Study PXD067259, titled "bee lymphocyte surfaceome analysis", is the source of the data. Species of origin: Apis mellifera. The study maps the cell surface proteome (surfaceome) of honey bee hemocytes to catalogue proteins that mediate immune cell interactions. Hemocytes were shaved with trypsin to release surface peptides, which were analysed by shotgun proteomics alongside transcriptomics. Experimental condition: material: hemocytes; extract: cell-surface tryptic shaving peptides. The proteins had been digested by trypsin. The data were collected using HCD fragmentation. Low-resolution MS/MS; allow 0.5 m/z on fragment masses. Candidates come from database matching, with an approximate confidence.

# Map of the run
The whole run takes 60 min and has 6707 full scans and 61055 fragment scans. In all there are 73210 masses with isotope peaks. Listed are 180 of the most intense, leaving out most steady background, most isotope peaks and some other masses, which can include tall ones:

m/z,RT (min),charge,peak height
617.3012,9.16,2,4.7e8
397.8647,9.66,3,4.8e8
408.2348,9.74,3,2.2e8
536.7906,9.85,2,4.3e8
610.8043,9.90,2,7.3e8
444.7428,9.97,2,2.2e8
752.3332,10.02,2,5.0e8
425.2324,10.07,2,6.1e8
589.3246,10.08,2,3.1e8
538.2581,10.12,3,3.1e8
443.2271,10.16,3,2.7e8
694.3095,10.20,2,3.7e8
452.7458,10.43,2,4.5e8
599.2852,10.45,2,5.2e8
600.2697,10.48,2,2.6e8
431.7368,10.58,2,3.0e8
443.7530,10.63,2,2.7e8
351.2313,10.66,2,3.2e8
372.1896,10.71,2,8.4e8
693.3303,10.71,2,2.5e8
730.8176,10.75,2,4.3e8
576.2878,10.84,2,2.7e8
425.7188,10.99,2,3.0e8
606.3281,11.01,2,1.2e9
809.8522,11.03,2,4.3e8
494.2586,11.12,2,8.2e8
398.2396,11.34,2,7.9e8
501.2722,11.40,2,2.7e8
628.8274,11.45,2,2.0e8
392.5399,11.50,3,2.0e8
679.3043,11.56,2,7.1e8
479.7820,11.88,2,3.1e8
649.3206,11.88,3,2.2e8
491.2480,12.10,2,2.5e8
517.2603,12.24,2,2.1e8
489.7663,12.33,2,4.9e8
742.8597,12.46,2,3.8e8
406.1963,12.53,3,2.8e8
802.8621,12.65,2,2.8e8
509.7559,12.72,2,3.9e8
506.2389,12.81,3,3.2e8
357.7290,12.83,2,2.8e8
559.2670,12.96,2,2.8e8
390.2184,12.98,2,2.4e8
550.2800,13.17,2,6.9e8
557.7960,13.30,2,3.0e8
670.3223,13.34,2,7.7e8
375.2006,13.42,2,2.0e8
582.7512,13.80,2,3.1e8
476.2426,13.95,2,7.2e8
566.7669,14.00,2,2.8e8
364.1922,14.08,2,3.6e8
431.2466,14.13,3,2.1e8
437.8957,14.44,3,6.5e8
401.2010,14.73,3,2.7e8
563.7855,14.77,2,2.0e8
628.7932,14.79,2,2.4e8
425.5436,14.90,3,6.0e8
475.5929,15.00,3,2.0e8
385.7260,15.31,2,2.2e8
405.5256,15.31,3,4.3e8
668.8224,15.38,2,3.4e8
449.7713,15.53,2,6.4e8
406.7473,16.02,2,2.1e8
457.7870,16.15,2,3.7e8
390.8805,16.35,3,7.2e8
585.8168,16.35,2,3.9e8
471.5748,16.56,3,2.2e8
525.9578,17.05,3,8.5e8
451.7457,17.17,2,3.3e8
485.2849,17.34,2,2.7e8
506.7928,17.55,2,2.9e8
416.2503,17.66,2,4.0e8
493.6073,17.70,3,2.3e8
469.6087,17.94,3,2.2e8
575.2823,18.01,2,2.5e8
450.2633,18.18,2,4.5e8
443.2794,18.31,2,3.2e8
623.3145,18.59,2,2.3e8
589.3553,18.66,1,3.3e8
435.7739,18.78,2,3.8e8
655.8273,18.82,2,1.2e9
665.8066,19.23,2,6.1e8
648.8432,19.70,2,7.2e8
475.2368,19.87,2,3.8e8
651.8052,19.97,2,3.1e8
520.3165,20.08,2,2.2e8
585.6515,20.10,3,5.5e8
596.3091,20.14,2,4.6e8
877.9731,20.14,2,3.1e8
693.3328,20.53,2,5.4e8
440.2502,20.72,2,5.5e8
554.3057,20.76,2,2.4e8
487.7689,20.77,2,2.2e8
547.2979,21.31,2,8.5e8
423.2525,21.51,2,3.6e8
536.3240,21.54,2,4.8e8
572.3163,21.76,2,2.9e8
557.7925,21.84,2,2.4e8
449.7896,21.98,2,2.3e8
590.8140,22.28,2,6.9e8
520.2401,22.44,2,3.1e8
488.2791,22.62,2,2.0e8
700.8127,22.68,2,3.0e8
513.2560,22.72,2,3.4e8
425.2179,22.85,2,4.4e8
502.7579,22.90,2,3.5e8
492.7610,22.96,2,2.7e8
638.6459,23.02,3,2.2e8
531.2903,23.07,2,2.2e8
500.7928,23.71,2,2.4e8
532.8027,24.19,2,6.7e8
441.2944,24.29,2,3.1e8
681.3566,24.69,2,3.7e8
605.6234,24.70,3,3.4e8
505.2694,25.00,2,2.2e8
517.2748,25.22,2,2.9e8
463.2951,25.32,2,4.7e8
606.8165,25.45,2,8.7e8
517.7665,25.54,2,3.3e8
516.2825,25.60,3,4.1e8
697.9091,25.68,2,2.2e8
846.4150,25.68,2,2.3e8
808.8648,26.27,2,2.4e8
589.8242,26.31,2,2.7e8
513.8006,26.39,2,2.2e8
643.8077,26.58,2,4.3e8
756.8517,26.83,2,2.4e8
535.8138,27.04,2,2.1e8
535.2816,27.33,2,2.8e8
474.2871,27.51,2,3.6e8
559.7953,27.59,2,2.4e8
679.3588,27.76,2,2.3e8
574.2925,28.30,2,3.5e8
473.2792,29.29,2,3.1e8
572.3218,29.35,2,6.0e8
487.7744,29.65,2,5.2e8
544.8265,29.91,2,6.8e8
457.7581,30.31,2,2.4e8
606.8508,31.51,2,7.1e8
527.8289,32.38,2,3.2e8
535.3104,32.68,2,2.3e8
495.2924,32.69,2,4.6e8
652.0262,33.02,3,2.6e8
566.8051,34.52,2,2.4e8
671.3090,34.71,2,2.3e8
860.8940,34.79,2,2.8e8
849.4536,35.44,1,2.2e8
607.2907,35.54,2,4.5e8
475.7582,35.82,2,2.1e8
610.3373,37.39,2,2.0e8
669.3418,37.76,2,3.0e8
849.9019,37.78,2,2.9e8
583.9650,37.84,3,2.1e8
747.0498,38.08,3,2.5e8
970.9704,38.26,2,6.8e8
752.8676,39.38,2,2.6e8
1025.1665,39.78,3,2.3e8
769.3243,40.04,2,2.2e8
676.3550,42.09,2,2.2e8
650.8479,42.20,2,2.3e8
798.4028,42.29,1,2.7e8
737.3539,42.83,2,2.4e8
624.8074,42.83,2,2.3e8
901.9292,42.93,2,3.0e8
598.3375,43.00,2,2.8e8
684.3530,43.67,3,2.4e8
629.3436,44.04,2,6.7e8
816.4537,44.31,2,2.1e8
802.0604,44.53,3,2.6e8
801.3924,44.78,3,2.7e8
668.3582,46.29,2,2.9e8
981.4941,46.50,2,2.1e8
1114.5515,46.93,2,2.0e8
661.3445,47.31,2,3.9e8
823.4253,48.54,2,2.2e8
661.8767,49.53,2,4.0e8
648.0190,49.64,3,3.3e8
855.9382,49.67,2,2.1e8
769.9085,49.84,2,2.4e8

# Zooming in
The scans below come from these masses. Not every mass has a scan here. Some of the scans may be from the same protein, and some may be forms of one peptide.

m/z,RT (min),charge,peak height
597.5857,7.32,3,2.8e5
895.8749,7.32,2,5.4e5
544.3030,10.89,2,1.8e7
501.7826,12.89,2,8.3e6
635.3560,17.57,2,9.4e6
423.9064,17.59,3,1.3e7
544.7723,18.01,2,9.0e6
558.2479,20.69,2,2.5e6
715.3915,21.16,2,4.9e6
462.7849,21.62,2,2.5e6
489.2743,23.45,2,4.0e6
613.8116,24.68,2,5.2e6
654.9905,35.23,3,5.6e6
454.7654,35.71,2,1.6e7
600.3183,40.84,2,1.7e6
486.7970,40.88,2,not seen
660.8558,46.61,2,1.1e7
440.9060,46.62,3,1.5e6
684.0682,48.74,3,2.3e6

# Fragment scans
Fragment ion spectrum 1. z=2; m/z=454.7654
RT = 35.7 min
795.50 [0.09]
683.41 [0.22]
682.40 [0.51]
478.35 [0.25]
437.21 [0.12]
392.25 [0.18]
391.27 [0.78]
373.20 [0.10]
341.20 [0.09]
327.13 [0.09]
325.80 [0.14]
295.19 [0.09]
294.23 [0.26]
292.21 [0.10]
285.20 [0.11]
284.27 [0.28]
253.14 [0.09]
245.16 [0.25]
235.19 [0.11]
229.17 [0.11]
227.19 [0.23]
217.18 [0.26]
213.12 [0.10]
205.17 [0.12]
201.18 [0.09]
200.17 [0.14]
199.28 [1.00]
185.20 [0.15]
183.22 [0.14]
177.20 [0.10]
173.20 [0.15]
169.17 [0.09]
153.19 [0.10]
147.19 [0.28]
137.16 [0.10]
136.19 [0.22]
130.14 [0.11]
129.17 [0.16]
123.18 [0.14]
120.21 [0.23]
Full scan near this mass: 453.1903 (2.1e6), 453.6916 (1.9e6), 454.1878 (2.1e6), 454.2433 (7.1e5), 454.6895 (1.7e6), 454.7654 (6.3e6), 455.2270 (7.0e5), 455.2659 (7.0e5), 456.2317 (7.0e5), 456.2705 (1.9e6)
Best candidate: LIGFSPFK
Certainty: firm
Source protein: Nucleolar protein 56 (LOC100578005, A0A7M7GFA0)
What each peak is: 147.19 (y(1)) | 294.23 (y(2)) | 391.27 (y(3)) | 478.35 (y(4)) | 682.40 (y(6)) | 795.50 (y(7)) | 227.19 (b(2)) | 284.27 (b(3)) | 129.17 (y(1)-H2O) | 373.20 (y(3)-H2O) | 199.28 (a(2)) | 120.21 (immonium F) | 392.25 (y(3)+i) | 683.41 (y(6)+i)

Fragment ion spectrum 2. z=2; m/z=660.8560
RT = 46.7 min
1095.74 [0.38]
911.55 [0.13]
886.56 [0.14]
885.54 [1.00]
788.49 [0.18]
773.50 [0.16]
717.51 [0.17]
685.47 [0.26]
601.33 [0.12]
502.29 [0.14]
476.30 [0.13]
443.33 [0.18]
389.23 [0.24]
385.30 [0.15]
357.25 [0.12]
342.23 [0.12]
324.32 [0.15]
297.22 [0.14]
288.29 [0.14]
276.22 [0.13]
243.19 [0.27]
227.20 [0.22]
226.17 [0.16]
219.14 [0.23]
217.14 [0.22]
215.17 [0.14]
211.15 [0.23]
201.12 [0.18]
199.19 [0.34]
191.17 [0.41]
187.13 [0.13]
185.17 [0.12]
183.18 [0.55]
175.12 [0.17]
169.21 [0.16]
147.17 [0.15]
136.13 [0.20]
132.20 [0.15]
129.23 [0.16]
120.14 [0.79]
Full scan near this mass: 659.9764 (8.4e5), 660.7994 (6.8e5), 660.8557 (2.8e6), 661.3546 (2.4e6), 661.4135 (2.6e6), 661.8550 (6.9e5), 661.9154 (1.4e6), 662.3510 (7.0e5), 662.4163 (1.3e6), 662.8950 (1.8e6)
Best candidate: AFSELAEAILEK
Certainty: firm
Source protein: Ras-related protein Rab-10 isoform X1 (410241, A0A7M7R7X9)
What each peak is: 147.17 (y(1)) | 276.22 (y(2)) | 389.23 (y(3)) | 502.29 (y(4)) | 773.50 (y(7)) | 219.14 (b(2)) | 129.23 (y(1)-H2O) | 685.47 (y(6)-NH3) | 201.12 (b(2)-H2O) | 288.29 (b(3)-H2O) | 601.33 (b(6)-H2O) | 191.17 (a(2)) | 120.14 (immonium F)

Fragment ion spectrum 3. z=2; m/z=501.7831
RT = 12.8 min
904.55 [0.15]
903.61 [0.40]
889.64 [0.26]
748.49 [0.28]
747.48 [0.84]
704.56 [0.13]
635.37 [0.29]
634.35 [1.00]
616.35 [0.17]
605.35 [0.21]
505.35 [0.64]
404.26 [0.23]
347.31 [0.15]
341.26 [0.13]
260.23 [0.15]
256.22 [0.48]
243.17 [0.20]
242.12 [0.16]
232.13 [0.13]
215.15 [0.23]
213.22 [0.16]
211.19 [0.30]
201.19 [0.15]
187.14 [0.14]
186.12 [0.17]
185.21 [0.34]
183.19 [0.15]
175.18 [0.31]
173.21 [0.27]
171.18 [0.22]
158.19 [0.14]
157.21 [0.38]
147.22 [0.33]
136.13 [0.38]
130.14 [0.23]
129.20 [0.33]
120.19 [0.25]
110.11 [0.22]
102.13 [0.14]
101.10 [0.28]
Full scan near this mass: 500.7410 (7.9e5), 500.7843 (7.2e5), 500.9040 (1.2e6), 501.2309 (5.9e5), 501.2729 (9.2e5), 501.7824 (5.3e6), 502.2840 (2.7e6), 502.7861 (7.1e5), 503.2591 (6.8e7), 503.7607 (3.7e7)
Best candidate: VGVIETATGR
Certainty: firm
Source protein: ATP-dependent helicase brm (LOC551881, A0A7M7MSJ5)
What each peak is: 175.18 (y(1)) | 232.13 (y(2)) | 404.26 (y(4)) | 505.35 (y(5)) | 634.35 (y(6)) | 747.48 (y(7)) | 903.61 (y(9)) | 256.22 (b(3)) | 215.15 (y(2)-NH3) | 616.35 (y(6)-H2O) | 129.20 (a(2)) | 341.26 (a(4)) | 157.21 (b(2) or y(1)-H2O) | 635.37 (y(6)+i) | 748.49 (y(7)+i) | 904.55 (y(9)+i)

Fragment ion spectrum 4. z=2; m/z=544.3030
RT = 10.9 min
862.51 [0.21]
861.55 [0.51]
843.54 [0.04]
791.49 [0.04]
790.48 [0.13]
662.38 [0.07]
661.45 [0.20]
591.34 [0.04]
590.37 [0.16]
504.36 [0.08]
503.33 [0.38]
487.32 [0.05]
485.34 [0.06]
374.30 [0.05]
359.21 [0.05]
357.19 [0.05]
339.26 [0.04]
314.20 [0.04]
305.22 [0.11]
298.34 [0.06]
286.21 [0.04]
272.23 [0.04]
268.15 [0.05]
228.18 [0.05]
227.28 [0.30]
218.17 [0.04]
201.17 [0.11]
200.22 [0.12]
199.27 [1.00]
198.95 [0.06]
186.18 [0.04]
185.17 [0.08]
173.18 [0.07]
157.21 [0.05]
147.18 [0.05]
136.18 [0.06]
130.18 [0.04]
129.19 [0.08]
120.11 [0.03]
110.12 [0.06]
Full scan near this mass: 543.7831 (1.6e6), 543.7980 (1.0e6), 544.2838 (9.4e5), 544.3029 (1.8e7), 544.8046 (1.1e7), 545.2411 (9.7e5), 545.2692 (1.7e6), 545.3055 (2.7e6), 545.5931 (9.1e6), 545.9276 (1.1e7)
Best candidate: LIAEASPTSAK
Certainty: firm
Source protein: NADH dehydrogenase [ubiquinone] iron-sulfur protein 6, mitochondrial (412328, A0A7M7R9S1)
What each peak is: 147.18 (y(1)) | 218.17 (y(2)) | 305.22 (y(3)) | 503.33 (y(5)) | 590.37 (y(6)) | 661.45 (y(7)) | 790.48 (y(8)) | 861.55 (y(9)) | 227.28 (b(2)) | 298.34 (b(3)) | 129.19 (y(1)-H2O) | 485.34 (y(5)-H2O) | 843.54 (y(9)-H2O) | 199.27 (a(2)) | 504.36 (y(5)+i) | 591.34 (y(6)+i) | 662.38 (y(7)+i) | 791.49 (y(8)+i) | 862.51 (y(9)+i)

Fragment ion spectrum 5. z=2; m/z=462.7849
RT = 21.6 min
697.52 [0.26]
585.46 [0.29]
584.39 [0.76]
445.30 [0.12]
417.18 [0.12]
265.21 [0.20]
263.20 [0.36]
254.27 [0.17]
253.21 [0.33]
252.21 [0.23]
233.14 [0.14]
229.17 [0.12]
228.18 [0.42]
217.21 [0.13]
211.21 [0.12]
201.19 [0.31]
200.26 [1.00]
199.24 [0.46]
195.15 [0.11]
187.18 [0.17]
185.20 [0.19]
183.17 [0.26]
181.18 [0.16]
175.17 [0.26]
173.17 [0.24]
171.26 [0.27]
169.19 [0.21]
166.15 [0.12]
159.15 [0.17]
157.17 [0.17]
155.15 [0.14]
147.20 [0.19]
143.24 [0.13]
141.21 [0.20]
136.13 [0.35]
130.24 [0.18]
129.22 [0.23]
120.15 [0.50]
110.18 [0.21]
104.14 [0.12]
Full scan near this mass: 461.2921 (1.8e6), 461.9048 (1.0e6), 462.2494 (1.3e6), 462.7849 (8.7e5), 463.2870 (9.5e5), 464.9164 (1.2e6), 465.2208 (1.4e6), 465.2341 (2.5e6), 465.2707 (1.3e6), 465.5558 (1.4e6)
Best candidate: NIIPLAQR
Certainty: good
Source protein: GPI transamidase component PIG-T (LOC410132, A0A7M7R6V0)
What each peak is: 175.17 (y(1)) | 584.39 (y(5)) | 697.52 (y(6)) | 228.18 (b(2)) | 157.17 (y(1)-H2O) | 211.21 (b(2)-NH3) | 200.26 (a(2)) | 585.46 (y(5)+i)

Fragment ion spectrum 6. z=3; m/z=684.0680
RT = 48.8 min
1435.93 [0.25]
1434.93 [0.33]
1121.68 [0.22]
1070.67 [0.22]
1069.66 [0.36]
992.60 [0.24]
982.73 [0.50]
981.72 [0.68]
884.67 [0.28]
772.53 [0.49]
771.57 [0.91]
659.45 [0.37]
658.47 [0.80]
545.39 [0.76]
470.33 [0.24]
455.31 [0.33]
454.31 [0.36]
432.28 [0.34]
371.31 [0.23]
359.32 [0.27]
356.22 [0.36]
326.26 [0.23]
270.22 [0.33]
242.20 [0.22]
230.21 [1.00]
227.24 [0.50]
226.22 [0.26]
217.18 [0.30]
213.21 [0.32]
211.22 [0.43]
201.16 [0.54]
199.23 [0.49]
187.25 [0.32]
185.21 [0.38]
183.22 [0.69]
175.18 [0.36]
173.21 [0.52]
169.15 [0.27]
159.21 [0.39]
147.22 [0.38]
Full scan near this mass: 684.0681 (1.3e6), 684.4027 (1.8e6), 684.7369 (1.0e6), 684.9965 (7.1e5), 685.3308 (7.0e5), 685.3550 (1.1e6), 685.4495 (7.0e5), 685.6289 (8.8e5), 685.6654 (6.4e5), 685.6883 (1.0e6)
Best candidate: VTSVTKPAGLDPLLILQER
Certainty: firm
Source protein: ATP-dependent helicase brm (LOC551881, A0A7M7MSJ5)
What each peak is: 175.18 (y(1)) | 432.28 (y(3)) | 545.39 (y(4)) | 658.47 (y(5)) | 771.57 (y(6)) | 884.67 (y(7)) | 981.72 (y(8)) | 1434.93 (y(13)) | 201.16 (b(2)) | 1069.66 (b(11)) | 183.22 (b(2)-H2O) | 270.22 (b(3)-H2O) | 470.33 (b(5)-H2O) | 173.21 (a(2)) | 359.32 (a(4)) | 659.45 (y(5)+i) | 772.53 (y(6)+i) | 982.73 (y(8)+i) | 1070.67 (b(11)+i) | 1435.93 (y(13)+i)

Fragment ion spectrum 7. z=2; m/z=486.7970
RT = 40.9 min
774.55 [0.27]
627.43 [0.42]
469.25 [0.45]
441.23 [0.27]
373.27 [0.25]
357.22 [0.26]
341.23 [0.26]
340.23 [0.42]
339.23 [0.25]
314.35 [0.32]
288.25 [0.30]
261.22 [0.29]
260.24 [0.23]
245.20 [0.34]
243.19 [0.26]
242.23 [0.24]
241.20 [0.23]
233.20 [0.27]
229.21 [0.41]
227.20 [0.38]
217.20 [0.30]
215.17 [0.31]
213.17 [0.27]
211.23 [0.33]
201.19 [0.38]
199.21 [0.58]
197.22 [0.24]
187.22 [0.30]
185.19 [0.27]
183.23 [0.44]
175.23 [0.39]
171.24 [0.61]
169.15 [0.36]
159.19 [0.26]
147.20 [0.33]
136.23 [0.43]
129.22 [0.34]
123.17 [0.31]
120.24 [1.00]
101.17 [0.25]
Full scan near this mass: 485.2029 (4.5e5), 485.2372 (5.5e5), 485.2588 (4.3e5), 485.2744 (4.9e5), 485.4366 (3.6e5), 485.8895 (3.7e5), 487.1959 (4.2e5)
Best candidate: VVFPLELR
Certainty: tentative
Source protein: ubiquitinyl hydrolase 1 (552660, A0A7M7RB90), if the peptide is right
What each peak is: 175.23 (y(1)) | 288.25 (y(2)) | 627.43 (y(5)) | 314.35 (y(5)^2) | 774.55 (y(6)) | 199.21 (b(2)) | 171.24 (a(2)) | 120.24 (immonium F)

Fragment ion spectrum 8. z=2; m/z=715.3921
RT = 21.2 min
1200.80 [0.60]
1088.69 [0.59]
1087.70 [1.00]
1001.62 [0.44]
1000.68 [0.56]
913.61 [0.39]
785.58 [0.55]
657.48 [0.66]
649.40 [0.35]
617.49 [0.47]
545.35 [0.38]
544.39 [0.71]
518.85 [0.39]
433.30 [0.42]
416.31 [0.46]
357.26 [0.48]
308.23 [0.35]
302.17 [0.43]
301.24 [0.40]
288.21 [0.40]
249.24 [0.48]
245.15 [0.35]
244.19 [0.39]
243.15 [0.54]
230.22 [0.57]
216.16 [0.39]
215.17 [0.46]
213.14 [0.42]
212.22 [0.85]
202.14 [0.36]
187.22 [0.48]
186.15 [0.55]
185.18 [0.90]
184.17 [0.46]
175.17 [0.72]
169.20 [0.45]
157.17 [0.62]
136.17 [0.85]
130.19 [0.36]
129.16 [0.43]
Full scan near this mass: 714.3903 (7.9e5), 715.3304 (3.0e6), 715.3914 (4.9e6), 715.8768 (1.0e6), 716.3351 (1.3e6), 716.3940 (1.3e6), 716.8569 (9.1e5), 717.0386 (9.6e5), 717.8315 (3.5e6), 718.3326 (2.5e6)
Best candidate: QTLSSQQLQQLR
Certainty: firm
Source protein: ATP-dependent helicase brm (LOC551881, A0A7M7MSJ5)
What each peak is: 175.17 (y(1)) | 288.21 (y(2)) | 416.31 (y(3)) | 544.39 (y(4)) | 657.48 (y(5)) | 785.58 (y(6)) | 913.61 (y(7)) | 1000.68 (y(8)) | 1087.70 (y(9)) | 1200.80 (y(10)) | 230.22 (b(2)) | 157.17 (y(1)-H2O) | 212.22 (b(2)-H2O) | 202.14 (a(2)) | 1001.62 (y(8)+i) | 1088.69 (y(9)+i)

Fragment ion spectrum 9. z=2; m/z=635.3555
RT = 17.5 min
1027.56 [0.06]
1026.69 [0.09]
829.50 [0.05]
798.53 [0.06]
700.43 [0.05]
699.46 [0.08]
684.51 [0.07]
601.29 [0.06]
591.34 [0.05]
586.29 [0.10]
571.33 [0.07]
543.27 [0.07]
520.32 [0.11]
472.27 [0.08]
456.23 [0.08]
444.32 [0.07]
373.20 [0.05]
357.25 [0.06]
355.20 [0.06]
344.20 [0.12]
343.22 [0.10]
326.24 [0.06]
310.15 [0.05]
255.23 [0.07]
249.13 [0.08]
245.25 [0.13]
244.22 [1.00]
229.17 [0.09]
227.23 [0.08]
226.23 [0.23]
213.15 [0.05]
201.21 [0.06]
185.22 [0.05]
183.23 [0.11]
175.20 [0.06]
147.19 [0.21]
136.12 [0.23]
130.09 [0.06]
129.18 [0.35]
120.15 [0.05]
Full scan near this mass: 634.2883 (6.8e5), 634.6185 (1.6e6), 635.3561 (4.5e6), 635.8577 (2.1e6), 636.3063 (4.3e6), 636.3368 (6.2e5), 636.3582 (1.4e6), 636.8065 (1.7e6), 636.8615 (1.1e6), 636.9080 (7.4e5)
Best candidate: KDEVVLGVADPK
Certainty: firm
Source protein: Nucleolar protein 56 (LOC100578005, A0A7M7GFA0)
What each peak is: 147.19 (y(1)) | 586.29 (y(6)) | 699.46 (y(7)) | 798.53 (y(8)) | 373.20 (b(3)) | 472.27 (b(4)) | 571.33 (b(5)) | 684.51 (b(6)) | 456.23 (b(9)^2) | 129.18 (y(1)-H2O) | 355.20 (b(3)-H2O) | 444.32 (a(4)) | 226.23 (y(2)-H2O or b(2)-H2O) | 244.22 (y(2) or b(2)) | 1026.69 (y(10) or b(10))

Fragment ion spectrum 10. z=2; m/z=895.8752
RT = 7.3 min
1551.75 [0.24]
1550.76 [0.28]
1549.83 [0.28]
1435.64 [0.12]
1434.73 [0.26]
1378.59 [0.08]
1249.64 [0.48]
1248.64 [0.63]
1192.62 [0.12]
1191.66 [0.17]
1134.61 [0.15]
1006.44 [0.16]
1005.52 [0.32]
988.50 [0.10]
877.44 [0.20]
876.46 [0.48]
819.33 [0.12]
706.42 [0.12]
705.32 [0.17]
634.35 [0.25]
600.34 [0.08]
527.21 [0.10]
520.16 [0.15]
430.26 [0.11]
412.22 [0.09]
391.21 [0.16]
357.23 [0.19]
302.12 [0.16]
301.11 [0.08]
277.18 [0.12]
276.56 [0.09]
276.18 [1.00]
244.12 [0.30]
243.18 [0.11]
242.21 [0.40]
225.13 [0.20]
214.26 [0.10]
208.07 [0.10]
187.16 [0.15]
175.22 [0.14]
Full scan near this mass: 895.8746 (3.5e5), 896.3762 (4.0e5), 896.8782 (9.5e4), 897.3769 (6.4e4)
Best candidate: LQDGEGGEEGNANEDTR
Certainty: firm
Source protein: ATP-dependent helicase brm (LOC551881, A0A7M7MSJ5)
What each peak is: 175.22 (y(1)) | 276.18 (y(2)) | 391.21 (y(3)) | 520.16 (y(4)) | 634.35 (y(5)) | 705.32 (y(6)) | 819.33 (y(7)) | 876.46 (y(8)) | 1005.52 (y(9)) | 1134.61 (y(10)) | 1191.66 (y(11)) | 1248.64 (y(12)) | 1434.73 (y(14)) | 1549.83 (y(15)) | 242.21 (b(2)) | 357.23 (b(3)) | 600.34 (b(6)) | 988.50 (y(9)-NH3) | 225.13 (b(2)-NH3) | 214.26 (a(2)) | 877.44 (y(8)+i) | 1006.44 (y(9)+i) | 1192.62 (y(11)+i) | 1249.64 (y(12)+i) | 1435.64 (y(14)+i) | 1550.76 (y(15)+i)

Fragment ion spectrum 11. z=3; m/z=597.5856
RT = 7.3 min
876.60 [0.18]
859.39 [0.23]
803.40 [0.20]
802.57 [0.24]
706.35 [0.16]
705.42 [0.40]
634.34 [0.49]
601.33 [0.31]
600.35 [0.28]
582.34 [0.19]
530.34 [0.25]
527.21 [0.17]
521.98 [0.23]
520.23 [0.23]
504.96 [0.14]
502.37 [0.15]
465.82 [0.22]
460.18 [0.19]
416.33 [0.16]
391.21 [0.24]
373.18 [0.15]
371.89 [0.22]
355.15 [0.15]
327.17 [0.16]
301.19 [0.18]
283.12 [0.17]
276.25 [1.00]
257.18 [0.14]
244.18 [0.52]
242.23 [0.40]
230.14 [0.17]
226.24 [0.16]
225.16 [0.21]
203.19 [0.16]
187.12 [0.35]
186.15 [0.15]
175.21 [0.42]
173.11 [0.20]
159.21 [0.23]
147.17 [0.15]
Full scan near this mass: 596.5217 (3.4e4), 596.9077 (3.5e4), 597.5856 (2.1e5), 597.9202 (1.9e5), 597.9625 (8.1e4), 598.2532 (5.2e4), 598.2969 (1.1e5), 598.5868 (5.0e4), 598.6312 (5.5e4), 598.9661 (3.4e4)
Same neutral mass as scan 10, in a different charge state and at about the same time. Recurring here: scan 10's b(6), y(1), y(2), y(3), y(4), y(5), y(6) and y(8).
Best candidate: LQDGEGGEEGNANEDTR
Certainty: firm
Source protein: ATP-dependent helicase brm (LOC551881, A0A7M7MSJ5)
What each peak is: 175.21 (y(1)) | 276.25 (y(2)) | 391.21 (y(3)) | 520.23 (y(4)) | 634.34 (y(5)) | 705.42 (y(6)) | 876.60 (y(8)) | 242.23 (b(2)) | 600.35 (b(6)) | 859.39 (y(8)-NH3) | 225.16 (b(2)-NH3) | 582.34 (b(6)-H2O) | 706.35 (y(6)+i)

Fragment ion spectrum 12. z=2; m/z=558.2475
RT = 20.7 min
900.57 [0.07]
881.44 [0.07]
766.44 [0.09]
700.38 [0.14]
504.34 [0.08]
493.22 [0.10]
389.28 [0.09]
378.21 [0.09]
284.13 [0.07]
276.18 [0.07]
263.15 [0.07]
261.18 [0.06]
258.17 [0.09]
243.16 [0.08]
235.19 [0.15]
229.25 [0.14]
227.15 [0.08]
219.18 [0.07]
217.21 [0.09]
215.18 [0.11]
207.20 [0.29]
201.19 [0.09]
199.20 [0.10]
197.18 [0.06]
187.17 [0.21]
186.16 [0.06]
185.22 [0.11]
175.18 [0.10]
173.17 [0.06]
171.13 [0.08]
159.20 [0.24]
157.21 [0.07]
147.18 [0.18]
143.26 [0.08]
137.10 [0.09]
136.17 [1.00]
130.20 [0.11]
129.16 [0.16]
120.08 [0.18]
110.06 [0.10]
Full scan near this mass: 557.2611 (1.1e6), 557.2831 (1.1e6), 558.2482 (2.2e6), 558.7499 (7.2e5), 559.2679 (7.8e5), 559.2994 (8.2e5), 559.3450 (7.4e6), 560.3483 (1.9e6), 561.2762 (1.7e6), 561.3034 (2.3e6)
Best candidate: YADFDDLEK
Certainty: firm
Source protein: ATP-dependent helicase brm (LOC551881, A0A7M7MSJ5)
What each peak is: 147.18 (y(1)) | 276.18 (y(2)) | 389.28 (y(3)) | 504.34 (y(4)) | 766.44 (y(6)) | 881.44 (y(7)) | 235.19 (b(2)) | 129.16 (y(1)-H2O) | 258.17 (y(2)-H2O) | 217.21 (b(2)-H2O) | 207.20 (a(2)) | 120.08 (immonium F)

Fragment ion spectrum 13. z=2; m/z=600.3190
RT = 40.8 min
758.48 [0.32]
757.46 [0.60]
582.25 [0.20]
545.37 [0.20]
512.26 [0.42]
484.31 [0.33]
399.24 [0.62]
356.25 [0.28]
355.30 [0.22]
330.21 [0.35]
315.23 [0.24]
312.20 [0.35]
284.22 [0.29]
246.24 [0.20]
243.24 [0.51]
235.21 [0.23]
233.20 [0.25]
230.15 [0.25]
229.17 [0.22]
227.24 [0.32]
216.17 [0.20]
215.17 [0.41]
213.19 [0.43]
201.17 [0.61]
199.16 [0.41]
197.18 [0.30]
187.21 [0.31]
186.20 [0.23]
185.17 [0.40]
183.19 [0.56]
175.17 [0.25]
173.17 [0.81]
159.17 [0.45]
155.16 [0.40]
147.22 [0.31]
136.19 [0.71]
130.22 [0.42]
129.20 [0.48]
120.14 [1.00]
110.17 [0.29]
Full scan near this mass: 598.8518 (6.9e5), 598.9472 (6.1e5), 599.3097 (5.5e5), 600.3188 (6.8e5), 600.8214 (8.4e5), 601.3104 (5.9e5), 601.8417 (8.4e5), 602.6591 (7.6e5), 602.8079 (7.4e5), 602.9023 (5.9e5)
Best candidate: EAELPDWLVK
Certainty: firm
Source protein: ATP-dependent helicase brm (LOC551881, A0A7M7MSJ5)
What each peak is: 147.22 (y(1)) | 246.24 (y(2)) | 545.37 (y(4)) | 757.46 (y(6)) | 201.17 (b(2)) | 330.21 (b(3)) | 129.20 (y(1)-H2O) | 229.17 (y(2)-NH3) | 183.19 (b(2)-H2O) | 312.20 (b(3)-H2O) | 173.17 (a(2)) | 159.17 (immonium W) | 758.48 (y(6)+i)

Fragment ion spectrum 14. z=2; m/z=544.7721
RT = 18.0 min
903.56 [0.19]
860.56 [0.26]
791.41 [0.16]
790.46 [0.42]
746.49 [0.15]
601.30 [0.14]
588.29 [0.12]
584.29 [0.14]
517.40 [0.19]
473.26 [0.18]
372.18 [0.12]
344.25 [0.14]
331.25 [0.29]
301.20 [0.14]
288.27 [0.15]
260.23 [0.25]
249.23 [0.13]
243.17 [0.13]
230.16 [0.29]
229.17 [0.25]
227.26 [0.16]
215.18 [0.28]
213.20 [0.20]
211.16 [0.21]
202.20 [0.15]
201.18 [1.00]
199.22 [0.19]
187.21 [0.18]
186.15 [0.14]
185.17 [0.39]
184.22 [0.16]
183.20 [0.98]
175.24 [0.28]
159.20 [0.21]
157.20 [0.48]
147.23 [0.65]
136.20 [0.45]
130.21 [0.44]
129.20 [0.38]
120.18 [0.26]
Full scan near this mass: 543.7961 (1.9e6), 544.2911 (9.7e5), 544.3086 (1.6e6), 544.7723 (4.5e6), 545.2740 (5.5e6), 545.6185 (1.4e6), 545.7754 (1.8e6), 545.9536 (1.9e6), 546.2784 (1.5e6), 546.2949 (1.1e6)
Best candidate: EVNDNWAIK
Certainty: firm
Source protein: NADH dehydrogenase [ubiquinone] iron-sulfur protein 6, mitochondrial (412328, A0A7M7R9S1)
What each peak is: 147.23 (y(1)) | 260.23 (y(2)) | 331.25 (y(3)) | 517.40 (y(4)) | 746.49 (y(6)) | 860.56 (y(7)) | 229.17 (b(2)) | 129.20 (y(1)-H2O) | 243.17 (y(2)-NH3) | 211.16 (b(2)-H2O) | 201.18 (a(2)) | 159.20 (immonium W)

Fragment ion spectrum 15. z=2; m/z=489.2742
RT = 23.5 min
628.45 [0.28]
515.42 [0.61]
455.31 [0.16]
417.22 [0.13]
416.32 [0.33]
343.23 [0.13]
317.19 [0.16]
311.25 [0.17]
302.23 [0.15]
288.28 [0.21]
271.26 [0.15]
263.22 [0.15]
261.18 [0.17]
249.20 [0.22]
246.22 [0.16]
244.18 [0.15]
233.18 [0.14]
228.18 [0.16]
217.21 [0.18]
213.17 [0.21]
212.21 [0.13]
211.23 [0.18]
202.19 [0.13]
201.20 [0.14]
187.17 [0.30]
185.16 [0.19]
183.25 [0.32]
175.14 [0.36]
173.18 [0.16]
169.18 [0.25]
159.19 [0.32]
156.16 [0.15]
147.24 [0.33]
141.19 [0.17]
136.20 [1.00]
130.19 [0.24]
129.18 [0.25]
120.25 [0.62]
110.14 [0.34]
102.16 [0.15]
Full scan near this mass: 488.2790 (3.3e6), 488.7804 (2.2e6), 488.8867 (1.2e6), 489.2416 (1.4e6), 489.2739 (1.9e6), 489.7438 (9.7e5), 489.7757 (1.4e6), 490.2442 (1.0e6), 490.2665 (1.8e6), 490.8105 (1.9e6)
Best candidate: EGYIVQLR
Certainty: firm
Source protein: GPI transamidase component PIG-T (LOC410132, A0A7M7R6V0)
What each peak is: 175.14 (y(1)) | 288.28 (y(2)) | 416.32 (y(3)) | 515.42 (y(4)) | 628.45 (y(5)) | 187.17 (b(2)) | 271.26 (y(2)-NH3) | 169.18 (b(2)-H2O) | 102.16 (a(1)) | 159.19 (a(2)) | 136.20 (immonium Y)

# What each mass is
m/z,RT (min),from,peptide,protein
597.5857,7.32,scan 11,LQDGEGGEEGNANEDTR,ATP-dependent helicase brm (A0A7M7MSJ5)
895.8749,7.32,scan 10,LQDGEGGEEGNANEDTR,ATP-dependent helicase brm (A0A7M7MSJ5)
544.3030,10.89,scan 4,LIAEASPTSAK,"NADH dehydrogenase [ubiquinone] iron-sulfur protein 6, mitochondrial (A0A7M7R9S1)"
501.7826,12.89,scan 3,VGVIETATGR,ATP-dependent helicase brm (A0A7M7MSJ5)
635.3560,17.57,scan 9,KDEVVLGVADPK,Nucleolar protein 56 (A0A7M7GFA0)
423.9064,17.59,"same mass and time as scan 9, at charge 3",KDEVVLGVADPK,Nucleolar protein 56 (A0A7M7GFA0)
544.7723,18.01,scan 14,EVNDNWAIK,"NADH dehydrogenase [ubiquinone] iron-sulfur protein 6, mitochondrial (A0A7M7R9S1)"
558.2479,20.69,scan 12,YADFDDLEK,ATP-dependent helicase brm (A0A7M7MSJ5)
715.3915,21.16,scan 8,QTLSSQQLQQLR,ATP-dependent helicase brm (A0A7M7MSJ5)
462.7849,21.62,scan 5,NIIPLAQR,GPI transamidase component PIG-T (A0A7M7R6V0)
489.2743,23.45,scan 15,EGYIVQLR,GPI transamidase component PIG-T (A0A7M7R6V0)
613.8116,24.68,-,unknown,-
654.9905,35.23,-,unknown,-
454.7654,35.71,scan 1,LIGFSPFK,Nucleolar protein 56 (A0A7M7GFA0)
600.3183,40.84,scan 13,EAELPDWLVK,ATP-dependent helicase brm (A0A7M7MSJ5)
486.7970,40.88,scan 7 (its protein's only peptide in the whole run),VVFPLELR (uncertain),"ubiquitinyl hydrolase 1 (A0A7M7RB90), if the peptide is right (rests on one peptide)"
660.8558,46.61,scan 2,AFSELAEAILEK,Ras-related protein Rab-10 isoform X1 (A0A7M7R7X9)
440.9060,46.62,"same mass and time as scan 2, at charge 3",AFSELAEAILEK,Ras-related protein Rab-10 isoform X1 (A0A7M7R7X9)
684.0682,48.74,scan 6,VTSVTKPAGLDPLLILQER,ATP-dependent helicase brm (A0A7M7MSJ5)

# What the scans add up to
- Scans 1 and 9: 2 peptides of Nucleolar protein 56 (LOC100578005, A0A7M7GFA0). These scans cover residues 48-55 and 90-101 of its 494 residues.
- Scans 3, 6, 8, 10, 11, 12 and 13: 6 peptides of ATP-dependent helicase brm (LOC551881, A0A7M7MSJ5). These scans cover residues 725-736, 824-842, 1064-1090, 1752-1761 and 1914-1922 of its 2019 residues.
- Scans 4 and 14: 2 peptides of NADH dehydrogenase [ubiquinone] iron-sulfur protein 6, mitochondrial (412328, A0A7M7R9S1). These scans cover residues 63-82 of its 124 residues.
- Scans 5 and 15: 2 peptides of GPI transamidase component PIG-T (LOC410132, A0A7M7R6V0). These scans cover residues 395-402 and 487-494 of its 565 residues.